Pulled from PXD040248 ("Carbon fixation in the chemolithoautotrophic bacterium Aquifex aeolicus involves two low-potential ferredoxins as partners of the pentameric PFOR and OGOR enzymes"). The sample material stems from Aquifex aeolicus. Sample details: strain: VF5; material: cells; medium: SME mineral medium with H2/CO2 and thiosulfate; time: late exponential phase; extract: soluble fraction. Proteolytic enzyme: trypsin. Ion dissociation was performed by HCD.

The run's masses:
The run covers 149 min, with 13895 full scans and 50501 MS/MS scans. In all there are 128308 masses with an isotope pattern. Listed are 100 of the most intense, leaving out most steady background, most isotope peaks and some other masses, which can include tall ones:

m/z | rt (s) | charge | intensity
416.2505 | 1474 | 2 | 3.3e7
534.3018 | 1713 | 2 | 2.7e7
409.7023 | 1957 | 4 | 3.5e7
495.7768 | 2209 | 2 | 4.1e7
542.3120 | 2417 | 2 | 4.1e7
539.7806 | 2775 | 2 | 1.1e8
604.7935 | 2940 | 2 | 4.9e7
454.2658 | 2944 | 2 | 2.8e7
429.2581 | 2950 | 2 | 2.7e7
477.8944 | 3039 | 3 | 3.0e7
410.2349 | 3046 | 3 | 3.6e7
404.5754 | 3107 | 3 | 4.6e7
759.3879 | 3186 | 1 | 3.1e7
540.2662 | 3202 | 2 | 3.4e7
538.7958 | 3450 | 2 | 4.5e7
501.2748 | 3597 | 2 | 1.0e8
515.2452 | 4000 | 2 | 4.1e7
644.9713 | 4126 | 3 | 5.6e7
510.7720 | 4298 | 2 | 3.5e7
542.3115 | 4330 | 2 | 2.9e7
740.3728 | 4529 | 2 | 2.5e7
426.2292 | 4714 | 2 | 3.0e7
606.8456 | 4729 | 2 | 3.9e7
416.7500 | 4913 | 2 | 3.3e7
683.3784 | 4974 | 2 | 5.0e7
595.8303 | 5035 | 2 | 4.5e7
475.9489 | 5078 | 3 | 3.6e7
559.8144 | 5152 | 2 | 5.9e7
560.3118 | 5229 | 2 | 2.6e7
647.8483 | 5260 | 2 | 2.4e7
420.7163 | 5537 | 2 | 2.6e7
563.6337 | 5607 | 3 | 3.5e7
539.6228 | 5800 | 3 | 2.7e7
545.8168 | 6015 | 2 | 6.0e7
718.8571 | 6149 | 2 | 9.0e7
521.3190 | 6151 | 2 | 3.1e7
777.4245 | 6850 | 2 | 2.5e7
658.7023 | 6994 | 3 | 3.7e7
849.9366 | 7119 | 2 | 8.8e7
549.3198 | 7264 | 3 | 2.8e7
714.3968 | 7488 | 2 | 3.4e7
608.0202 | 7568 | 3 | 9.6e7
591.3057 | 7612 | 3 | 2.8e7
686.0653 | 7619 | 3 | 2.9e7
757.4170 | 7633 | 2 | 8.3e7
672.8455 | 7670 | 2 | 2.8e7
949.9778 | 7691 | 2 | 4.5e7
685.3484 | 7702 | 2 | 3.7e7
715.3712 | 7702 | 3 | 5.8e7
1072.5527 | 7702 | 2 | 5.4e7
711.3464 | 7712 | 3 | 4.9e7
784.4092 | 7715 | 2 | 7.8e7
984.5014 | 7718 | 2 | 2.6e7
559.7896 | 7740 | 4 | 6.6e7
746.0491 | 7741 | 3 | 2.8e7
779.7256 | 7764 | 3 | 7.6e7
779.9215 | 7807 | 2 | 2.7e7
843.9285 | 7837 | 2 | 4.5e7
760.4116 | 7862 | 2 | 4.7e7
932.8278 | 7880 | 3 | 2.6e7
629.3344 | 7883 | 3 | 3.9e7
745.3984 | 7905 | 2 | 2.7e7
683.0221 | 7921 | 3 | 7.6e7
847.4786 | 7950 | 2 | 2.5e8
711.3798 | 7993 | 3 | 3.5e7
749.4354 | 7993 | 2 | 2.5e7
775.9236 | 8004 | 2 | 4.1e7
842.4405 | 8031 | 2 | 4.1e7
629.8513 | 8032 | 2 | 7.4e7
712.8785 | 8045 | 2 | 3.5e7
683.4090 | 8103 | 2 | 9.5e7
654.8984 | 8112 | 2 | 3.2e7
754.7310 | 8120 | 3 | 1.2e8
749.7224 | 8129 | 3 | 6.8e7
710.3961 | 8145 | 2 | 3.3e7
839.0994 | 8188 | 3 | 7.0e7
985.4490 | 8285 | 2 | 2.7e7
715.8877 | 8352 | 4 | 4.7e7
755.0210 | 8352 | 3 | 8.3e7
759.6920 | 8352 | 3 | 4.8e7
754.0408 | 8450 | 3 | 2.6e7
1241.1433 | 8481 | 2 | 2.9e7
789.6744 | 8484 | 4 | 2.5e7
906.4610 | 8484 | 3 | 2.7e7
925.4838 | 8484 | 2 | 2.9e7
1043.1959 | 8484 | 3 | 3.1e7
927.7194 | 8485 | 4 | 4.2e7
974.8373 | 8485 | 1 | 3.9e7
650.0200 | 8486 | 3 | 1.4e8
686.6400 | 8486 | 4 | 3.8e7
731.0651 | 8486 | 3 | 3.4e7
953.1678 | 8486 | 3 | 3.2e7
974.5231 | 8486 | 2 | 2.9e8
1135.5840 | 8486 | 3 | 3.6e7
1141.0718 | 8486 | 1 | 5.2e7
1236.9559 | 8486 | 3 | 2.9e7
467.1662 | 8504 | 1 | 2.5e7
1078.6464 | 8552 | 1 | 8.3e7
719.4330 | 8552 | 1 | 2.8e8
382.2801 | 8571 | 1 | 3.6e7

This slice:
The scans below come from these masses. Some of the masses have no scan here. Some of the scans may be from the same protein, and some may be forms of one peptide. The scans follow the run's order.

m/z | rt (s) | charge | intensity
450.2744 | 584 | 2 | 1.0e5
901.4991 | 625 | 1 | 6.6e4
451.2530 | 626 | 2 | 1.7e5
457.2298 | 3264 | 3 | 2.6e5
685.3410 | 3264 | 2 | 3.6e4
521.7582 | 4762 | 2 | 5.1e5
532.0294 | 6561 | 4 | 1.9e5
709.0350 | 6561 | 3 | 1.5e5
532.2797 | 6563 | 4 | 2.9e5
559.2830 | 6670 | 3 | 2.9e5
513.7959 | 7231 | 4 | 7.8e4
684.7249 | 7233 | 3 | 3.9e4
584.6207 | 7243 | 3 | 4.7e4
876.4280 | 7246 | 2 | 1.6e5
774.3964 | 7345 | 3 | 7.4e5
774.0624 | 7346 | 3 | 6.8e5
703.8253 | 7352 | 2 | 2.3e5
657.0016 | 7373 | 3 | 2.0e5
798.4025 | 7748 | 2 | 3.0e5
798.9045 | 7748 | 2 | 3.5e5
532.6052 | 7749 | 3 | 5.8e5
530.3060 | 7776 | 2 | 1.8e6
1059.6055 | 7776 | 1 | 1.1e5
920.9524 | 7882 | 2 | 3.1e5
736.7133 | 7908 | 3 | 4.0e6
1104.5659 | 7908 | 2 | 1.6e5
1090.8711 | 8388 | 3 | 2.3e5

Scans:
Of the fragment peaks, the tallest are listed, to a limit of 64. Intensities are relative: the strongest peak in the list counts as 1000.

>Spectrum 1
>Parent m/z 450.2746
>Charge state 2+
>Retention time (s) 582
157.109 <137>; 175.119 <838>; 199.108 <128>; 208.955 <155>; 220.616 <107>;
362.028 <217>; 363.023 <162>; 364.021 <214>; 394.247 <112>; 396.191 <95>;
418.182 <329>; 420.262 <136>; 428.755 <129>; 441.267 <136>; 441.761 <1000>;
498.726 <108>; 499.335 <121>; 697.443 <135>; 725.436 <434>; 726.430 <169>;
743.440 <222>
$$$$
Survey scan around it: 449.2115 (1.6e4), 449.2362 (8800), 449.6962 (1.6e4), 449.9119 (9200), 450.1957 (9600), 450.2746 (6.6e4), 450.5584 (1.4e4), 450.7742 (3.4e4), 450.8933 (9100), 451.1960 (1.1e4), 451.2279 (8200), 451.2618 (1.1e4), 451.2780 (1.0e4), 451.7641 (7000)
Peptide call: RLTKPER
P(correct): 40%
Protein: tRNA (guanine-N(7)-)-methyltransferase (trmB, O66479), if the peptide is right
Explained peaks: y1-H2O at 157.109, y1 at 175.119, precursor-H2O++ at 441.267, precursor-NH3++ at 441.761, b4 at 499.335, b6 at 725.436, y6 at 743.440

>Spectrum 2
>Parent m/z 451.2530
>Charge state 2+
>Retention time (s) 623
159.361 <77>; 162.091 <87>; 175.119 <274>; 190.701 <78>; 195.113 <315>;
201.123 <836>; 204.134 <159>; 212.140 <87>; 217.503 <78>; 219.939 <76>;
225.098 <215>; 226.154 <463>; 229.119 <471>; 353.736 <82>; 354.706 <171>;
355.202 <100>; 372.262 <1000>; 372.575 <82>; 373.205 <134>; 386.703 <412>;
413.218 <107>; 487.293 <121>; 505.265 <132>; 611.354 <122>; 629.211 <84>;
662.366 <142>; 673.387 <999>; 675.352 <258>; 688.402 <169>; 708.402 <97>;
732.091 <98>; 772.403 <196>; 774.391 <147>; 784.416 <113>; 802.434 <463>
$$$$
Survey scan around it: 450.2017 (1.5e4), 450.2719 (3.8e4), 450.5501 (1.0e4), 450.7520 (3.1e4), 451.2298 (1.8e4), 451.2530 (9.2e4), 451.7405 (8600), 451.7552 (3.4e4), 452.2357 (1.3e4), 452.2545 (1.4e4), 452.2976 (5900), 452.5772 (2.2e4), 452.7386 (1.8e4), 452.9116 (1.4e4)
Peptide call: VESVDPKK
P(correct): 95%
Protein: tRNA (guanine-N(7)-)-methyltransferase (trmB, O66479)
Explained peaks: a2 at 201.123, internal PK at 226.154, b2 at 229.119, y3 at 372.262, y4 at 487.293, y6 at 673.387, y7-H2O at 784.416, y7 at 802.434

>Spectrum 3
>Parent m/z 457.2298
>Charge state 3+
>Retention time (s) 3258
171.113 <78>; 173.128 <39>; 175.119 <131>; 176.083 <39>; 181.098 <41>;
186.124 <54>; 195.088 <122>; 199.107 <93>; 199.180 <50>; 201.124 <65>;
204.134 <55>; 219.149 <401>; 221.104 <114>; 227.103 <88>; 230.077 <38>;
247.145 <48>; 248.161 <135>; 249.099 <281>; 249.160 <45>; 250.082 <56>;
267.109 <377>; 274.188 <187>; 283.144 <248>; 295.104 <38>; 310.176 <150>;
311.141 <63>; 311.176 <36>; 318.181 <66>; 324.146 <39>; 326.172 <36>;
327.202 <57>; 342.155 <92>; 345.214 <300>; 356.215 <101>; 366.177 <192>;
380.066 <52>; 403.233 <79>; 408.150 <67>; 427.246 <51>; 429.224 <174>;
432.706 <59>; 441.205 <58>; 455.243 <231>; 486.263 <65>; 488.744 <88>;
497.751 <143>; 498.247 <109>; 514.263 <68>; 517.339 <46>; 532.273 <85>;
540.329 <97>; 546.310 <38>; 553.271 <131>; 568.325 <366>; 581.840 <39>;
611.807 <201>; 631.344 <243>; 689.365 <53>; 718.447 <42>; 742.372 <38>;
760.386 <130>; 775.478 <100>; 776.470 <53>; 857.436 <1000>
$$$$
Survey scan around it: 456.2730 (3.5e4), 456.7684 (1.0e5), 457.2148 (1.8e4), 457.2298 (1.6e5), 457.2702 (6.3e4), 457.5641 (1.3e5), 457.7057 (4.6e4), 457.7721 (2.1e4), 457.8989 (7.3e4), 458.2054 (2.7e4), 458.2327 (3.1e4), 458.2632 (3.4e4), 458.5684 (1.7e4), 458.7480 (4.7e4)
Peptide call: FVEHPEVEEVR
P(correct): 99%
Protein: tRNA (guanine-N(7)-)-methyltransferase (trmB, O66479)
Explained peaks: y1 at 175.119, internal PE-CO at 199.107, a2 at 219.149, internal PE at 227.103, b2 at 247.145, internal EH-H2O at 249.099, internal EH at 267.109, y2 at 274.188, internal PEV at 326.172, internal VEH at 366.177, y3 at 403.233, y7++ at 429.224, y8-H2O++ at 488.744, y8++ at 497.751, y4-H2O at 514.263, y4 at 532.273, y9-H2O++ at 553.271, y10++ at 611.807, y5 at 631.344, y6-H2O at 742.372, y6 at 760.386, y7 at 857.436
Likely co-fragmented peptide: HGFLIPTK (2+, m/z 456.77): b2 at 195.088, y2 at 248.161, b3 at 342.155, y3 at 345.214, b4 at 455.243, b5 at 568.325, y6 at 718.447, y7 at 775.478

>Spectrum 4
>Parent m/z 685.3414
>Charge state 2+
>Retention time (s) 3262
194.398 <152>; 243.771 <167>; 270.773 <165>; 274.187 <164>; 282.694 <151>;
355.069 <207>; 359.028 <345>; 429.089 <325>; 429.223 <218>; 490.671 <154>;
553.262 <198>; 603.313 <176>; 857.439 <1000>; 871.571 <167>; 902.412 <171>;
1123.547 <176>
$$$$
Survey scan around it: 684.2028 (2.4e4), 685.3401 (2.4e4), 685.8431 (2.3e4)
The same neutral mass as scan 3, in a different charge state and at about the same time. Recurring here: that scan's y2, y7 and y7++.
Peptide call: FVEHPEVEEVR
P(correct): 90%
Protein: tRNA (guanine-N(7)-)-methyltransferase (trmB, O66479)
Explained peaks: y2 at 274.187, y7++ at 429.223, y9-H2O++ at 553.262, y7 at 857.439, y9 at 1123.547

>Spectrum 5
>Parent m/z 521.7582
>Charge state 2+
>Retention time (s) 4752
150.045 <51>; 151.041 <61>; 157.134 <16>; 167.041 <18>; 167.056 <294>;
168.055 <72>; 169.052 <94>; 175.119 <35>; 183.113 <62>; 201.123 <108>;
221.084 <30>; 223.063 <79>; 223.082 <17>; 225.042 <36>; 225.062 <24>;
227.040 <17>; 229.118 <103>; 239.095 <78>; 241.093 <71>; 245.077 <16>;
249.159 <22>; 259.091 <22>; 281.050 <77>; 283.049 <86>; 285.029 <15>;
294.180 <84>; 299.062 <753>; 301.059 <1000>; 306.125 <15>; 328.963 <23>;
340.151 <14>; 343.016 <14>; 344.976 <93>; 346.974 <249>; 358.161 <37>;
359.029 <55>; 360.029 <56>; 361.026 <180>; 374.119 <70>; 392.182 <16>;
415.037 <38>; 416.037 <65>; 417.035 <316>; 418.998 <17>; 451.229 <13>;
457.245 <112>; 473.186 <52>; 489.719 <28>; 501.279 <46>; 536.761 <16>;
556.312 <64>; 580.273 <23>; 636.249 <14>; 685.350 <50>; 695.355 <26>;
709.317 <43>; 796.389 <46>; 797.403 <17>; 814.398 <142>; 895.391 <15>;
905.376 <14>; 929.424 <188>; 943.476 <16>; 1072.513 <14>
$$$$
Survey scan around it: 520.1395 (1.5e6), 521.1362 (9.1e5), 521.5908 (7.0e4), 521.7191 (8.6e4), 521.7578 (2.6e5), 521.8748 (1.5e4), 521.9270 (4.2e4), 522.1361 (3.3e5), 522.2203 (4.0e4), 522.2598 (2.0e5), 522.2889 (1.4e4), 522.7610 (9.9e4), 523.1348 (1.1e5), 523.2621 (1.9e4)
Peptide call: LDEEVYFK
P(correct): 99%
Protein: tRNA (guanine-N(7)-)-methyltransferase (trmB, O66479)
Explained peaks: a2 at 201.123, b2 at 229.118, y2 at 294.180, b3-H2O at 340.151, b3 at 358.161, y3 at 457.245, y4 at 556.312, y5 at 685.350, y6-H2O at 796.389, y6 at 814.398, y7 at 929.424

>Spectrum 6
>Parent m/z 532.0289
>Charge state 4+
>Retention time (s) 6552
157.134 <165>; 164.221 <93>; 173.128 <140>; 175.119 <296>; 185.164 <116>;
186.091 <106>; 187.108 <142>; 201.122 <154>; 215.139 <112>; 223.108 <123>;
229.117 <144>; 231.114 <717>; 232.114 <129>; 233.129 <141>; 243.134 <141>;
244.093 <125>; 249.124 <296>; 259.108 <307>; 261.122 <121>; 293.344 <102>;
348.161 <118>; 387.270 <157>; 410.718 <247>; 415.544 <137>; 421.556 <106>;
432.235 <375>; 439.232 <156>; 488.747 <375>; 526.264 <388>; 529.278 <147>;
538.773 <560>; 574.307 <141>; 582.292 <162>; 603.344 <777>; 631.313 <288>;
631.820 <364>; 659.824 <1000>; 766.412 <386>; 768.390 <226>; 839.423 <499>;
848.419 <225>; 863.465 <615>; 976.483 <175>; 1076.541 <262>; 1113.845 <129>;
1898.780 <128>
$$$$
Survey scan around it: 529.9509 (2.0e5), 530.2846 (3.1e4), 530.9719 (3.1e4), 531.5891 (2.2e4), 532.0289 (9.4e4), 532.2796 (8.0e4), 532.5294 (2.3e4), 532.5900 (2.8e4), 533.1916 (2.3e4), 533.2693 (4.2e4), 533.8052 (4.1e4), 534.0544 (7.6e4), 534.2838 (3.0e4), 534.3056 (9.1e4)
Peptide call: RKEDGYVIDVSPYSEVLR
P(correct): 90%
Protein: tRNA (guanine-N(7)-)-methyltransferase (trmB, O66479)
Explained peaks: y1 at 175.119, y3 at 387.270, b11+++ at 421.556, y7++ at 432.235, b4 at 529.278, b9++ at 538.773, y5 at 603.344, b11++ at 631.820, y6 at 766.412, b7 at 848.419, y7 at 863.465, y17-NH3++ at 976.483, b9 at 1076.541
Likely co-fragmented peptide: EFGGEVHAEISYTR (3+, m/z 532.26): y3 at 439.232, y4 at 526.264, y6 at 768.390, y7 at 839.423

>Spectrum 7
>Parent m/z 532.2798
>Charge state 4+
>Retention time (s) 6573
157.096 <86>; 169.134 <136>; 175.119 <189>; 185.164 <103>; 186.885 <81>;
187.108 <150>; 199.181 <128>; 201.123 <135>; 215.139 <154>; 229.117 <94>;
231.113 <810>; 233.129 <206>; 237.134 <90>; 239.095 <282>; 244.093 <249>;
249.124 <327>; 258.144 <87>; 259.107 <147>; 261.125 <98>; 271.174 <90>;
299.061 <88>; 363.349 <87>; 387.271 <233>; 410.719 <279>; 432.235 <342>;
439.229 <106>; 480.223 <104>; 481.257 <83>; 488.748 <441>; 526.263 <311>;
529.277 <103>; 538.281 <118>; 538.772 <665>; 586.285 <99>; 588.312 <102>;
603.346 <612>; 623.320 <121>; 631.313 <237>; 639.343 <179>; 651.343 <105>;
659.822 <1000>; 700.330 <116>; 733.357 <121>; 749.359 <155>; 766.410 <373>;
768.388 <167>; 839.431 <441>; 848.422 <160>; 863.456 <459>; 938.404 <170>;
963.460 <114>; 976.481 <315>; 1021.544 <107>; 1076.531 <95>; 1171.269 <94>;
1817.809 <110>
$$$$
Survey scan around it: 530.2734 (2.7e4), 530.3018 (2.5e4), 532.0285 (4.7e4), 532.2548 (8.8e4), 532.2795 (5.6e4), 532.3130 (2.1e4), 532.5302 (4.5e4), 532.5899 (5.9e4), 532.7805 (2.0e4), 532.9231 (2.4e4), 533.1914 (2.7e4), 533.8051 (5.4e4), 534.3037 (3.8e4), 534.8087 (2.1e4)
Peptide call: RKEDGYVIDVSPYSEVLR as its M+1 isotope
P(correct): 99%
Protein: tRNA (guanine-N(7)-)-methyltransferase (trmB, O66479)
Explained peaks: y1 at 175.119, y2-NH3 at 271.174, y3 at 387.271, y7++ at 432.235, b8++ at 481.257, b4 at 529.277, b9++ at 538.772, b5 at 586.285, b10++ at 588.312, y5 at 603.346, b11-NH3++ at 623.320, y11++ at 639.343, b6 at 749.359, y6 at 766.410, b7 at 848.422, y7 at 863.456, y17-NH3++ at 976.481, b9 at 1076.531

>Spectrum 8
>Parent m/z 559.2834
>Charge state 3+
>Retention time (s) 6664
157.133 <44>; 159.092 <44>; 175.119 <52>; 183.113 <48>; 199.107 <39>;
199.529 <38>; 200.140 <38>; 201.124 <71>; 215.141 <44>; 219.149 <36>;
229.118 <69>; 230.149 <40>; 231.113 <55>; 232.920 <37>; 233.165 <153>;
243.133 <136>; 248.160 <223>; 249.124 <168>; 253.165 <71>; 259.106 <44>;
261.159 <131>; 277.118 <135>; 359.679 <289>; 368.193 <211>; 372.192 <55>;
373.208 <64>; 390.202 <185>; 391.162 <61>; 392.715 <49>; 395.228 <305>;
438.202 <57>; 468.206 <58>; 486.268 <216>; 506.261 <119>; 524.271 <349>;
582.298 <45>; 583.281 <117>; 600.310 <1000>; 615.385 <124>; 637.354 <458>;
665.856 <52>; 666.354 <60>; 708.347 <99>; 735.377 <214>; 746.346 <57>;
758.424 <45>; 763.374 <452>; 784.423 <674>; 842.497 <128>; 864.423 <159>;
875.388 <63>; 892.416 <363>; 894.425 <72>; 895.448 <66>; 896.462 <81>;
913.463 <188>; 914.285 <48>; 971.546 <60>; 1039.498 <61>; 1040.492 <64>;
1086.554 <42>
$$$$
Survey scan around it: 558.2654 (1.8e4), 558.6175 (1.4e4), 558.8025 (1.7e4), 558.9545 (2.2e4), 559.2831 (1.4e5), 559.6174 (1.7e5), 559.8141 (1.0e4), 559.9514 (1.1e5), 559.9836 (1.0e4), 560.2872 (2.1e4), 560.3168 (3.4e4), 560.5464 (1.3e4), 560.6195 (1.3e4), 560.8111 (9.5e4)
Peptide call: IRTDNYEFLEFTK
P(correct): 99%
Protein: tRNA (guanine-N(7)-)-methyltransferase (trmB, O66479)
Explained peaks: internal LE-CO at 215.141, y2-H2O at 230.149, internal FT-H2O at 231.113, internal FL-CO at 233.165, internal LE at 243.133, y2 at 248.160, internal FT at 249.124, b2-NH3 at 253.165, internal EF-H2O at 259.106, internal FL at 261.159, internal EF at 277.118, internal EFL-H2O at 372.192, internal EFL at 390.202, y6++ at 392.715, y3 at 395.228, b7-NH3++ at 438.202, b4 at 486.268, y4-H2O at 506.261, y4 at 524.271, b5-H2O at 582.298, b5-NH3 at 583.281, b5 at 600.310, y5 at 637.354, a6 at 735.377, b6-NH3 at 746.346, b6 at 763.374, y6 at 784.423, a7 at 864.423, b7-NH3 at 875.388, b7 at 892.416, y7-H2O at 895.448, y7 at 913.463

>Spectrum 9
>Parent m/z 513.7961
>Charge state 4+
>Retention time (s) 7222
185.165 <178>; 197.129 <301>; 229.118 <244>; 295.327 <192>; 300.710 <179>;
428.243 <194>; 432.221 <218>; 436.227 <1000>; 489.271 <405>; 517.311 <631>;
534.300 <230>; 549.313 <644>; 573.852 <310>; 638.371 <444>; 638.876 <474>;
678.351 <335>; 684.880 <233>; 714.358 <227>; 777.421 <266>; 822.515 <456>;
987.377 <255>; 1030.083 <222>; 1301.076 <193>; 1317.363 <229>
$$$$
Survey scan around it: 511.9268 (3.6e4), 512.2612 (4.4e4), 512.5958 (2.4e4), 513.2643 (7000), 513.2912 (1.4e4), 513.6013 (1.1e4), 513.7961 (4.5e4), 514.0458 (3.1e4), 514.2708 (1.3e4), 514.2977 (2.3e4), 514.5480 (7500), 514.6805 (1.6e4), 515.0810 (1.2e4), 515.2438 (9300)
Peptide call: VKRPVEIPNLEVEIGFGR
P(correct): 90%
Protein: tRNA (guanine-N(7)-)-methyltransferase (trmB, O66479)
Explained peaks: internal PV at 197.129, internal VE at 229.118, y4 at 436.227, b9++ at 517.311, y5 at 549.313, b10++ at 573.852, b11++ at 638.371, b11++ 13C at 638.876, y6 at 678.351, y7 at 777.421, b7 at 822.515

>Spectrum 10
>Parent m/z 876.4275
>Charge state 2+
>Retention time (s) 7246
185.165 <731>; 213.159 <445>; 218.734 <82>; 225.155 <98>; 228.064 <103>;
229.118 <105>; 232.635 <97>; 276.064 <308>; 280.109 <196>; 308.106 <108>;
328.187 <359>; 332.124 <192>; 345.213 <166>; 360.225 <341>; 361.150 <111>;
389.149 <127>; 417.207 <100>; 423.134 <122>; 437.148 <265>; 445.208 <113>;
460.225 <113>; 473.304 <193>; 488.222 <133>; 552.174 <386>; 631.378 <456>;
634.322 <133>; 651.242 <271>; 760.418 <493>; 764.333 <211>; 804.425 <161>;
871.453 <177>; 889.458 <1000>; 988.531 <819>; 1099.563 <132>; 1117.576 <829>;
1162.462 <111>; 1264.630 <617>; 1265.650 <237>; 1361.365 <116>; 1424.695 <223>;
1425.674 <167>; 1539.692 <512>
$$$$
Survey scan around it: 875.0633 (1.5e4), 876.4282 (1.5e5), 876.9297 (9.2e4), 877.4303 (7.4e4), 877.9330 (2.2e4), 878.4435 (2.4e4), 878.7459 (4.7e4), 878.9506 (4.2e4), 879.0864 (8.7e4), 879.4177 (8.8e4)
Peptide call: VLDC[Carbamidomethyl]FEVEEGTLNVK
P(correct): 99%
Protein: tRNA (guanine-N(7)-)-methyltransferase (trmB, O66479)
Explained peaks: a2 at 185.165, b2 at 213.159, internal LD at 229.118, internal DC[Carbamidomethyl] at 276.064, internal C[Carbamidomethyl]F-CO at 280.109, internal C[Carbamidomethyl]F at 308.106, b3 at 328.187, y3 at 360.225, internal LDC[Carbamidomethyl] at 389.149, internal DC[Carbamidomethyl]F at 423.134, internal C[Carbamidomethyl]FE at 437.148, a4 at 460.225, y4 at 473.304, b4 at 488.222, internal DC[Carbamidomethyl]FE at 552.174, y6 at 631.378, y7 at 760.418, b6 at 764.333, y8-H2O at 871.453, y8 at 889.458, y9 at 988.531, y10-H2O at 1099.563, y10 at 1117.576, y11 at 1264.630, y12 at 1424.695, y13 at 1539.692

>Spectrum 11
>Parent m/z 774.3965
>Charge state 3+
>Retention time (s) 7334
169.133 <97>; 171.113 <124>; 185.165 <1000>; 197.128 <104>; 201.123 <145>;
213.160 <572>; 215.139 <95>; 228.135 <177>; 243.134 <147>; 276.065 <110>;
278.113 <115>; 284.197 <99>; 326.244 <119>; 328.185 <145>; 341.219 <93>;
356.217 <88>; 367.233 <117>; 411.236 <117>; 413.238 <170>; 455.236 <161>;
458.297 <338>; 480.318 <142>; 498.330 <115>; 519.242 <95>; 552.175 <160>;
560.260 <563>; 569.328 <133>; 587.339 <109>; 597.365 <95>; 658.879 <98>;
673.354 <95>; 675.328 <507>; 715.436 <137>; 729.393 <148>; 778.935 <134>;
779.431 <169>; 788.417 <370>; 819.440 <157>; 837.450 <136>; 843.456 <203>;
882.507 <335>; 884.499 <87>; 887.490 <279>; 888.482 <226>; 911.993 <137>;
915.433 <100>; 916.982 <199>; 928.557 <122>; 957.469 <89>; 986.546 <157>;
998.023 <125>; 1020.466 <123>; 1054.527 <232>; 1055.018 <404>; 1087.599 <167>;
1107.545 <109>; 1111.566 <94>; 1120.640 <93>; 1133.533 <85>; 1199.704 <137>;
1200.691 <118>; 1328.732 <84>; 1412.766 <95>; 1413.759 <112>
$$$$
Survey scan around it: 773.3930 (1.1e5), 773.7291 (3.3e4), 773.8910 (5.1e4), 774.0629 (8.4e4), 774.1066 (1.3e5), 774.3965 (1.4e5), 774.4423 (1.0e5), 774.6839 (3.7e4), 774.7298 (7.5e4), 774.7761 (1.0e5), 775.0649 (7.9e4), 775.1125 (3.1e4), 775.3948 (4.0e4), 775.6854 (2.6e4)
Peptide call: VLDC[Carbamidomethyl]FEVEEGTLNVKEPLTK as its M+1 isotope
P(correct): 99%
Protein: tRNA (guanine-N(7)-)-methyltransferase (trmB, O66479)
Explained peaks: a2 at 185.165, b2 at 213.160, b3 at 328.185, y4 at 458.297, internal DC[Carbamidomethyl]FE at 552.175, y5-H2O at 569.328, y5 at 587.339, y6 at 715.436, y13++ at 729.393, y14++ at 778.935, y14++ 13C at 779.431, y15++ at 843.456, y16++ at 916.982, y8 at 928.557, y18++ at 1054.527, y11 at 1199.704, y12 at 1328.732

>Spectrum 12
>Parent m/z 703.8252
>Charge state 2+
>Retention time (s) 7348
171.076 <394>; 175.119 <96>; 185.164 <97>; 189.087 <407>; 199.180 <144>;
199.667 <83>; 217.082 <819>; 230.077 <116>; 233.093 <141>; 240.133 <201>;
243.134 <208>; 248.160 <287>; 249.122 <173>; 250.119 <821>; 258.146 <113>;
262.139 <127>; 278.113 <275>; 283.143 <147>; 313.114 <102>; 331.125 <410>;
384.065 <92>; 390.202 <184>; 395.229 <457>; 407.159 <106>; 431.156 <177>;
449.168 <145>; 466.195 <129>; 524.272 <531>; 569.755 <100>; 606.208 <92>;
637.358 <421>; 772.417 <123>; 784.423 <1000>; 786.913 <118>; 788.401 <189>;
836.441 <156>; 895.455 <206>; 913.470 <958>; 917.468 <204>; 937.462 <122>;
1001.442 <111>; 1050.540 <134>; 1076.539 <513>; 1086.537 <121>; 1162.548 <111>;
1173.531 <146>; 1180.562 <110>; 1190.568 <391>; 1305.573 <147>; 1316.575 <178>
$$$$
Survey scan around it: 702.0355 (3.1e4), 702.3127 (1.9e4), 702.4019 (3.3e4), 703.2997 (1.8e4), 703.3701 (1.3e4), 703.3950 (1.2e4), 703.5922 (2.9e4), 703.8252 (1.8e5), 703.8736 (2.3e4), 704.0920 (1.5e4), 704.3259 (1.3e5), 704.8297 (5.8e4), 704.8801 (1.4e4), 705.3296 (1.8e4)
Against scan 8, this peptide measures about 269.19 Da lighter. Shared peaks include that scan's y2, y3, y4, y5, y6 and y7. Shifted by that mass: scan 8's b4 to 217.082 (b2 here), b5 to 331.125 (b3 here).
Peptide call: TDNYEFLEFTK
P(correct): 99%
Protein: tRNA (guanine-N(7)-)-methyltransferase (trmB, O66479)
Explained peaks: a2 at 189.087, b2 at 217.082, internal DN at 230.077, internal LE at 243.134, y2 at 248.160, internal FT at 249.122, internal NY-CO at 250.119, internal NY at 278.113, b3-H2O at 313.114, b3 at 331.125, internal EFL at 390.202, y3 at 395.229, internal NYE at 407.159, y4 at 524.272, b5-NH3 at 606.208, y5 at 637.358, y6 at 784.423, y7-H2O at 895.455, y7 at 913.470, y8 at 1076.539, y9 at 1190.568

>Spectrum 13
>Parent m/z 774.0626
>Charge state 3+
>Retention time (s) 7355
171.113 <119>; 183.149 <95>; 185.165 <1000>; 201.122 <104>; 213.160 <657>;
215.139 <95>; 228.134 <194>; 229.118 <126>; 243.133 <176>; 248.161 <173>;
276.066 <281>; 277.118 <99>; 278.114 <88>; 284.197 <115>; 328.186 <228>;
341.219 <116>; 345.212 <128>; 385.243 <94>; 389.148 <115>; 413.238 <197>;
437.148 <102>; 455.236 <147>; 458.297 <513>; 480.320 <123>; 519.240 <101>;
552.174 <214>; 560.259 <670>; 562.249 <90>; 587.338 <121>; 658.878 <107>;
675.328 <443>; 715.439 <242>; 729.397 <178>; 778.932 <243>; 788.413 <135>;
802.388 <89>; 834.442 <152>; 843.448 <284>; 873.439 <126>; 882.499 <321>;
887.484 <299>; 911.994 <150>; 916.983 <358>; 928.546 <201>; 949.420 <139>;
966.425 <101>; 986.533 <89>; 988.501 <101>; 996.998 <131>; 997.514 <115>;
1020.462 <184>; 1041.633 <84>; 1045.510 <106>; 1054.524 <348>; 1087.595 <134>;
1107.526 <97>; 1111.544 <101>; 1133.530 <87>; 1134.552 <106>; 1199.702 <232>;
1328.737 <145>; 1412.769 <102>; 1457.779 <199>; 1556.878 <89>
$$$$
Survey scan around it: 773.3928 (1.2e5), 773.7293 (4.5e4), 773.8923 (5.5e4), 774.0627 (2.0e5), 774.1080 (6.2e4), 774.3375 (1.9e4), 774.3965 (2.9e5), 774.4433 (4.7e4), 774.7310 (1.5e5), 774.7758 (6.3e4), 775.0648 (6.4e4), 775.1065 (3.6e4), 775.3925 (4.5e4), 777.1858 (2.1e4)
Compared with scan 10, the neutral mass is about 568.33 Da heavier. Recurring here: that scan's b2 and b3. Shifted by that mass: that scan's y3 to 928.546 (y8 here), y4 to 1041.633 (y9 here), y6 to 1199.702 (y11 here), y7 to 1328.737 (y12 here), y8 to 1457.779 (y13 here).
Peptide call: VLDC[Carbamidomethyl]FEVEEGTLNVKEPLTK
P(correct): 99%
Protein: tRNA (guanine-N(7)-)-methyltransferase (trmB, O66479)
Explained peaks: a2 at 185.165, internal LD-CO at 201.122, b2 at 213.160, internal TL at 215.139, internal LN at 228.134, internal LD at 229.118, y2 at 248.161, internal DC[Carbamidomethyl] at 276.066, internal FE at 277.118, b3 at 328.186, internal LDC[Carbamidomethyl] at 389.148, internal C[Carbamidomethyl]FE at 437.148, y4 at 458.297, internal DC[Carbamidomethyl]FE at 552.174, y5 at 587.338, y6 at 715.439, y13++ at 729.397, y14++ at 778.932, y15-H2O++ at 834.442, y15++ at 843.448, y16++ at 916.983, y8 at 928.546, y17-NH3++ at 988.501, y17++ at 996.998, y9 at 1041.633, y18-H2O++ at 1045.510, y18++ at 1054.524, y11 at 1199.702, y12 at 1328.737, y13 at 1457.779, y14 at 1556.878
Likely co-fragmented peptide: VIITAPAKNPDITVVLGVNEEK (3+, m/z 774.11): y4 at 519.240, y6 at 675.328, y7 at 788.413, y8 at 887.484, y10 at 1087.595, y13 at 1412.769

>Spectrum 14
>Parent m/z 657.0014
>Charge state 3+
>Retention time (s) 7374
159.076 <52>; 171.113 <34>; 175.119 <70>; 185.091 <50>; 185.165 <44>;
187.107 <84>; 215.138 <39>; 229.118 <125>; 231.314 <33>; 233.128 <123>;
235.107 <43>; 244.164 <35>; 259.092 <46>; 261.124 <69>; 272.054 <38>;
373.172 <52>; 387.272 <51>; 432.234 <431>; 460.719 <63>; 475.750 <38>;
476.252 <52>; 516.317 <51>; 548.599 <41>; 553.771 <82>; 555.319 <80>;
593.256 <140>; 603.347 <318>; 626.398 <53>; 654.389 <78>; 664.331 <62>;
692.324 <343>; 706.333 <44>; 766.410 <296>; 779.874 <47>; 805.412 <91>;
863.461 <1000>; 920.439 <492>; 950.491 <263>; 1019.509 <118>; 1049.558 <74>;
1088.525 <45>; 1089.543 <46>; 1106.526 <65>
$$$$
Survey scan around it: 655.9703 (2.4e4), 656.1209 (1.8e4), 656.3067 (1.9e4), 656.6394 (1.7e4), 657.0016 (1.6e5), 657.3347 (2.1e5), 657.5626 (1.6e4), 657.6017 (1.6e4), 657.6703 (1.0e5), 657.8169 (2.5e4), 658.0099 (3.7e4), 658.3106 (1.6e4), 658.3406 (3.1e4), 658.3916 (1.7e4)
Compared with scan 6, this peptide measures about 156.10 Da lighter. Recurring here: scan 6's y1, y3, y5, y6, y7 and y7++. Moved by the same mass, divided by the ion's charge: scan 6's b4 to 373.172 (b3 here), b7 to 692.324 (b6 here), b9 to 920.439 (b8 here), b9++ to 460.719 (b8++ here), b11++ to 553.771 (b10++ here).
Peptide call: KEDGYVIDVSPYSEVLR
P(correct): 99%
Protein: tRNA (guanine-N(7)-)-methyltransferase (trmB, O66479)
Explained peaks: y1 at 175.119, internal SP at 185.091, internal VS at 187.107, internal ID at 229.118, internal PY-CO at 233.128, internal PY at 261.124, b3 at 373.172, y3 at 387.272, y7++ at 432.234, b8++ at 460.719, y8++ at 475.750, y4 at 516.317, b10++ at 553.771, b5 at 593.256, y5 at 603.347, a6 at 664.331, b6 at 692.324, y6 at 766.410, b7 at 805.412, y7 at 863.461, b8 at 920.439, y8 at 950.491, b9 at 1019.509, y9 at 1049.558, b10-H2O at 1088.525, b10 at 1106.526

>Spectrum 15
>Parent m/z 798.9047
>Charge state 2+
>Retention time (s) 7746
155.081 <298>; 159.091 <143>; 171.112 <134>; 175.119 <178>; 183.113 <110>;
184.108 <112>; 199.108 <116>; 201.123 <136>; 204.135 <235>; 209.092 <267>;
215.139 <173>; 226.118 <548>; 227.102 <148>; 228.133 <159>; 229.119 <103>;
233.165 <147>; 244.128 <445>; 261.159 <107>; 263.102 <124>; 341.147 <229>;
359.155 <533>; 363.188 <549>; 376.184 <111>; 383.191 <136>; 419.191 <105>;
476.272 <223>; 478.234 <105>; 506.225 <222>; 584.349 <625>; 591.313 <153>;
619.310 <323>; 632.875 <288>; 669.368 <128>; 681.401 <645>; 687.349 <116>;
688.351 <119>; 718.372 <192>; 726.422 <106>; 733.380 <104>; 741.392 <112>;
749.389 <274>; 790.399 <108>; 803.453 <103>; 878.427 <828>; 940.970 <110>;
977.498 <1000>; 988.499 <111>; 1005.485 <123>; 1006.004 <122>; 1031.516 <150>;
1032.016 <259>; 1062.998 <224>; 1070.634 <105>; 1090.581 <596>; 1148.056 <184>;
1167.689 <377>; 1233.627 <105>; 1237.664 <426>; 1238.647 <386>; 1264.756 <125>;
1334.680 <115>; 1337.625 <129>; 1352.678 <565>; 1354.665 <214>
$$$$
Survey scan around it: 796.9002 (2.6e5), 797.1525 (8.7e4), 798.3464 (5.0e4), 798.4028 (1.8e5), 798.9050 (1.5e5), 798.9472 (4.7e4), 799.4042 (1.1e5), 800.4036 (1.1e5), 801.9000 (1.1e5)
Peptide call: DKDFLVEC[Carbamidomethyl]LLSEK as its M+1 isotope
P(correct): 99%
Protein: tRNA (guanine-N(7)-)-methyltransferase (trmB, O66479)
Explained peaks: internal LS-H2O at 183.113, internal LS at 201.123, b2-H2O at 226.118, b2-NH3 at 227.102, internal VE at 229.119, internal FL-CO at 233.165, b2 at 244.128, internal FL at 261.159, internal DF at 263.102, b3-H2O at 341.147, b3 at 359.155, y3 at 363.188, y4 at 476.272, a4 at 478.234, b4 at 506.225, a5 at 591.313, b5 at 619.310, b6 at 718.372, y6 at 749.389, y7 at 878.427, y8 at 977.498, y9 at 1090.581, b10 at 1233.627, y10 at 1237.664, y11-H2O at 1334.680, y11 at 1352.678

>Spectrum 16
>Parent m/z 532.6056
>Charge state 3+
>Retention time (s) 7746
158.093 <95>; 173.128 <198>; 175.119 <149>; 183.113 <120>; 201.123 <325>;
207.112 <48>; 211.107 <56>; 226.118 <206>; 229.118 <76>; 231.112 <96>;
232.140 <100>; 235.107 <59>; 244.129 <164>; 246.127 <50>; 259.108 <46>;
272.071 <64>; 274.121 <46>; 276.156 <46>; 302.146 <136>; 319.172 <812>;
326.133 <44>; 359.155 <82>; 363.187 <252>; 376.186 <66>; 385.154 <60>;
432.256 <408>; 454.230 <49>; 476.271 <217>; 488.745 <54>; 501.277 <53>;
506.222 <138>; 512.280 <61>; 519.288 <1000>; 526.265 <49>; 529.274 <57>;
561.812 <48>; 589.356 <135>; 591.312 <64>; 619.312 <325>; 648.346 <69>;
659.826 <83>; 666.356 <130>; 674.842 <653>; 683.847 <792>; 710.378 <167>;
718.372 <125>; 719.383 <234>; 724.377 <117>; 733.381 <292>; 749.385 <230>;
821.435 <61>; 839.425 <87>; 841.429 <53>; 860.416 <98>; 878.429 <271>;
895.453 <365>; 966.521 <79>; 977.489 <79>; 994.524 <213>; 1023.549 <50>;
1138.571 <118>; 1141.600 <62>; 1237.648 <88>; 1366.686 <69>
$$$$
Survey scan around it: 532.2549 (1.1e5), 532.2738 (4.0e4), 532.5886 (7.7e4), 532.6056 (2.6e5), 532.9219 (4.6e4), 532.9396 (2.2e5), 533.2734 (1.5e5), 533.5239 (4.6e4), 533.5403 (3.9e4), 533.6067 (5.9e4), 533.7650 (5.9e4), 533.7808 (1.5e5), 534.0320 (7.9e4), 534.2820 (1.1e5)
Peptide call: DKDFLVEC[Carbamidomethyl]LLSEK
P(correct): 99%
Protein: tRNA (guanine-N(7)-)-methyltransferase (trmB, O66479)
Explained peaks: b2-H2O at 226.118, b2 at 244.129, y2 at 276.156, b3 at 359.155, y3 at 363.187, internal DFL at 376.186, y4 at 476.271, b4 at 506.222, y5 at 589.356, a5 at 591.312, b5 at 619.312, b6 at 718.372, y6 at 749.385, y7-H2O at 860.416, y7 at 878.429, y8 at 977.489, y10 at 1237.648

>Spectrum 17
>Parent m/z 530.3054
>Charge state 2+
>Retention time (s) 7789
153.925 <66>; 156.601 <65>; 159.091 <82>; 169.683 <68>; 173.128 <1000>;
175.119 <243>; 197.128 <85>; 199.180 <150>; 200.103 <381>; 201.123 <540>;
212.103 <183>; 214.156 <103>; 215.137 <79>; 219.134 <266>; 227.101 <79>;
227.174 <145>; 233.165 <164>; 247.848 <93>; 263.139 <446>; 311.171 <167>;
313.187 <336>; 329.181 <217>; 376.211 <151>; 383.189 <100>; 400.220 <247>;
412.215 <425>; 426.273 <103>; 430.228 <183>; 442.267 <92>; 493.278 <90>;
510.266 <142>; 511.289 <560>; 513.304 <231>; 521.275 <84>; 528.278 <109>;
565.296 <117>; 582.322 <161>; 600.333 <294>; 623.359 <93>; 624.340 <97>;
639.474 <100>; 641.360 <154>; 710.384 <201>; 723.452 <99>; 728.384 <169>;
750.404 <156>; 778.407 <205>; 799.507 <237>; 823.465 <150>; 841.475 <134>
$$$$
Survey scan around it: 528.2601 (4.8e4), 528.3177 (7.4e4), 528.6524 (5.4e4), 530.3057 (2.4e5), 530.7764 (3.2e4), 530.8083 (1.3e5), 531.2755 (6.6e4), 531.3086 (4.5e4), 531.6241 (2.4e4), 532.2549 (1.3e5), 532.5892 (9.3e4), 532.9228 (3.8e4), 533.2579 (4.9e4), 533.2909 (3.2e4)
Peptide call: SIQTVAQLLS
P(correct): 99%
Protein: tRNA (guanine-N(7)-)-methyltransferase (trmB, O66479)
Explained peaks: a2 at 173.128, internal LL-CO at 199.180, internal AQ at 200.103, b2 at 201.123, y2 at 219.134, internal LL at 227.174, b3-H2O at 311.171, internal AQL at 313.187, b3 at 329.181, internal QTVA at 400.220, b4-H2O at 412.215, b4 at 430.228, y4-H2O at 442.267, b5-H2O at 511.289, y5-H2O at 513.304, b6-H2O at 582.322, b6 at 600.333, b7-H2O at 710.384, b7 at 728.384, b8-H2O at 823.465, b8 at 841.475

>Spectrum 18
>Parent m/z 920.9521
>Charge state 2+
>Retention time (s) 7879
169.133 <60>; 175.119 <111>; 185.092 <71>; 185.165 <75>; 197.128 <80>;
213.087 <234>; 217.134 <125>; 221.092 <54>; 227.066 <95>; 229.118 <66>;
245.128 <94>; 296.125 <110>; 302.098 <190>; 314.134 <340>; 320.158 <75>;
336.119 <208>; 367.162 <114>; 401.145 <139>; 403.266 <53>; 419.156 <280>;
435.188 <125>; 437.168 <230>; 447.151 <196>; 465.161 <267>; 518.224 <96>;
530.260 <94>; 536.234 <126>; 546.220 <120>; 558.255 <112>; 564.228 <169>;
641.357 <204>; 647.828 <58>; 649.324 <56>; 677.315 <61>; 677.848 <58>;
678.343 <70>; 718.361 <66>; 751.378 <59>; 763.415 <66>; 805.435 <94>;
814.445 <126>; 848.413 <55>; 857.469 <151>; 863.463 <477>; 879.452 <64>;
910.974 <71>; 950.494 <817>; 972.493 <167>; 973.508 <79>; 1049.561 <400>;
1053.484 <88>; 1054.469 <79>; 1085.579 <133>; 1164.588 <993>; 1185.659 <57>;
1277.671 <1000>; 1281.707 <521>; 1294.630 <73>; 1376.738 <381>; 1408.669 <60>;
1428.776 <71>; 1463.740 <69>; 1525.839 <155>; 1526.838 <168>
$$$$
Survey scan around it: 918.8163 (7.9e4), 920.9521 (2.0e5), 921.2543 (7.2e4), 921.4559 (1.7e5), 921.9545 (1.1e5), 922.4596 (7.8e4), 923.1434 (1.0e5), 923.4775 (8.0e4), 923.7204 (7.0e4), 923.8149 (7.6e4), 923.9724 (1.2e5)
Against scan 14, the neutral mass is about 128.09 Da lighter. Recurring here: scan 14's y1, y7, y8 and y9. Moved by the same mass: that scan's b5 to 465.161 (b4 here), b6 to 564.228 (b5 here), b7 to 677.315 (b6 here).
Peptide call: EDGYVIDVSPYSEVLR
P(correct): 99%
Protein: tRNA (guanine-N(7)-)-methyltransferase (trmB, O66479)
Explained peaks: y1 at 175.119, internal SP at 185.092, internal GY at 221.092, b2-H2O at 227.066, internal ID at 229.118, b3 at 302.098, internal GYV at 320.158, internal DGY at 336.119, internal DGYV at 435.188, a4 at 437.168, b4-H2O at 447.151, b4 at 465.161, a5 at 536.234, b5-H2O at 546.220, b5 at 564.228, b6 at 677.315, y7 at 863.463, y8 at 950.494, y9 at 1049.561, y10 at 1164.588, y11 at 1277.671, y12 at 1376.738

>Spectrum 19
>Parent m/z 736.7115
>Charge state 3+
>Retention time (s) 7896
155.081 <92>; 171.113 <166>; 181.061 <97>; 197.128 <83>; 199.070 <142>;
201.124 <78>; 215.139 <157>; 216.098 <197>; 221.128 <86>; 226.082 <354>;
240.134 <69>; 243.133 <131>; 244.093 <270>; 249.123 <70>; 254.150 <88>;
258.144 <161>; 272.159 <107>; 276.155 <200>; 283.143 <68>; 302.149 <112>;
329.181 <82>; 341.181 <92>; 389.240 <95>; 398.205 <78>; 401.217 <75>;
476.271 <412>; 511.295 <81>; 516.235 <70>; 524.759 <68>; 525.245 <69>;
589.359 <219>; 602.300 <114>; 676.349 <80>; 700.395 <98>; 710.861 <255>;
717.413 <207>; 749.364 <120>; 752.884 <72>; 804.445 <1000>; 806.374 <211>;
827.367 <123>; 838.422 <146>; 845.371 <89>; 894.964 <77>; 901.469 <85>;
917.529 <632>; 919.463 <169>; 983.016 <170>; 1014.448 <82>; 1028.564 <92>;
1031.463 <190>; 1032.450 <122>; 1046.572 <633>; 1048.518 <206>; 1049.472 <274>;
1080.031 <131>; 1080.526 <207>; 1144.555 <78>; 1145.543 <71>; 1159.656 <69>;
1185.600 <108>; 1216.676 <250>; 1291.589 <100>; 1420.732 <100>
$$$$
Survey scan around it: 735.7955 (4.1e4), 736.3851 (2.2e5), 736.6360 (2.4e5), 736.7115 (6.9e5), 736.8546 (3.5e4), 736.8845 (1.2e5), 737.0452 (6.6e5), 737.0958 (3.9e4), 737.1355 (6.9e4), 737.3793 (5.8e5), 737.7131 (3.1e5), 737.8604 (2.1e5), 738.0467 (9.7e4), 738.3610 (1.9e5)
Peptide call: ENPDKNFFGIEISQISIEK
P(correct): 99%
Protein: tRNA (guanine-N(7)-)-methyltransferase (trmB, O66479)
Explained peaks: internal GI at 171.113, internal IS at 201.124, internal IE-CO at 215.139, a2 at 216.098, b2-H2O at 226.082, internal IE at 243.133, b2 at 244.093, y2-H2O at 258.144, y2 at 276.155, internal ISQ at 329.181, internal PDK at 341.181, y3 at 389.240, y4 at 476.271, b9-H2O++ at 516.235, y5 at 589.359, y6 at 717.413, internal PDKNFF at 749.364, y7 at 804.445, b7-H2O at 827.367, b7 at 845.371, y8 at 917.529, y17++ at 983.016, y9-H2O at 1028.564, b9-H2O at 1031.463, b9-NH3 at 1032.450, y9 at 1046.572, b9 at 1049.472, y10 at 1159.656, y11 at 1216.676, b11 at 1291.589

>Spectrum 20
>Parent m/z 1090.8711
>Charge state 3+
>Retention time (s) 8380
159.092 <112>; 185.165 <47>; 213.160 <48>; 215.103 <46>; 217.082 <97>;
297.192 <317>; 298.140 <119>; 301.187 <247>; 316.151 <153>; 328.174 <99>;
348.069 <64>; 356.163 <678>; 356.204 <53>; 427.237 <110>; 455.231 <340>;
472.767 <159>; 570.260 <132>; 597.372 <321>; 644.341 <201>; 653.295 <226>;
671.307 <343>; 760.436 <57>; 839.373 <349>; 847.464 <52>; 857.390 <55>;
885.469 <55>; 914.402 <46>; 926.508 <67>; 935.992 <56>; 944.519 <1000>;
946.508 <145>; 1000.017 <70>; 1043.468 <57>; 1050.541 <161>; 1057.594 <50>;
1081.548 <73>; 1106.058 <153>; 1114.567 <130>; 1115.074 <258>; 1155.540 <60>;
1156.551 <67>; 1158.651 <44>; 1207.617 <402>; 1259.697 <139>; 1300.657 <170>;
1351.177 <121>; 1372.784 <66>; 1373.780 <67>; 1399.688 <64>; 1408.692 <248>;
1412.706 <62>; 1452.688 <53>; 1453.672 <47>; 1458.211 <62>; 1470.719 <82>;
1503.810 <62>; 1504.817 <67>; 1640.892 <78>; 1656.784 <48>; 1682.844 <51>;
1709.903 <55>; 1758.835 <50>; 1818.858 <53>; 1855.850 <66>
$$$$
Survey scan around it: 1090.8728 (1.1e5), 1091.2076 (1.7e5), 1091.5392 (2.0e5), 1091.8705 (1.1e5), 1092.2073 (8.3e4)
Peptide call: none found

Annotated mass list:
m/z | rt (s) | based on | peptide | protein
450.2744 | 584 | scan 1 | RLTKPER (only a guess) | trmB, if the peptide is right
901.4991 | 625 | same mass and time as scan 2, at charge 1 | VESVDPKK | trmB
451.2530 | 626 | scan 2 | VESVDPKK | trmB
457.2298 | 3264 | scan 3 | FVEHPEVEEVR | trmB
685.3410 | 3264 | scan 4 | FVEHPEVEEVR | trmB
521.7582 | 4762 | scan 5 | LDEEVYFK | trmB
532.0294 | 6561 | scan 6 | RKEDGYVIDVSPYSEVLR | trmB
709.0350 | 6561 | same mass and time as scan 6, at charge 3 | RKEDGYVIDVSPYSEVLR | trmB
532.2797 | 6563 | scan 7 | RKEDGYVIDVSPYSEVLR as its M+1 isotope | trmB
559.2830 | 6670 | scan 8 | IRTDNYEFLEFTK | trmB
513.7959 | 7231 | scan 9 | VKRPVEIPNLEVEIGFGR | trmB
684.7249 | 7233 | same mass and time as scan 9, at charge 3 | VKRPVEIPNLEVEIGFGR | trmB
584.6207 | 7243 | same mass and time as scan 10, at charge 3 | VLDC[Carbamidomethyl]FEVEEGTLNVK | trmB
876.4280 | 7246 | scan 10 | VLDC[Carbamidomethyl]FEVEEGTLNVK | trmB
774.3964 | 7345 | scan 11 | VLDC[Carbamidomethyl]FEVEEGTLNVKEPLTK as its M+1 isotope | trmB
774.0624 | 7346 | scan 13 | VLDC[Carbamidomethyl]FEVEEGTLNVKEPLTK | trmB
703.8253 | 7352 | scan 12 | TDNYEFLEFTK | trmB
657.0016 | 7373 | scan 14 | KEDGYVIDVSPYSEVLR | trmB
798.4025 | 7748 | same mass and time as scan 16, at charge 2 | DKDFLVEC[Carbamidomethyl]LLSEK | trmB
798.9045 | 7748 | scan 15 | DKDFLVEC[Carbamidomethyl]LLSEK as its M+1 isotope | trmB
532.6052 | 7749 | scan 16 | DKDFLVEC[Carbamidomethyl]LLSEK | trmB
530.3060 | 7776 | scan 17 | SIQTVAQLLS | trmB
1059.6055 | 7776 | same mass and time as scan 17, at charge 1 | SIQTVAQLLS | trmB
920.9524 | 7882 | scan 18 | EDGYVIDVSPYSEVLR | trmB
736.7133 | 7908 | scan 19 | ENPDKNFFGIEISQISIEK | trmB
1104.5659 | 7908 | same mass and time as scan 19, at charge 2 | ENPDKNFFGIEISQISIEK | trmB
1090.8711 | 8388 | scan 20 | unknown | -

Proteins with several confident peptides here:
- Scans 2, 3, 4, 5, 6, 7, 8, 9, 10, 11, 12, 13, 14, 15, 16, 17, 18 and 19: 14 peptides of tRNA (guanine-N(7)-)-methyltransferase (trmB, O66479). These scans cover residues 10-27, 37-55, 130-142, 147-166, 191-201, 210-217, 225-232, 240-252, 264-281 and 288-297 of its 297 residues. Scan 1 may belong here too.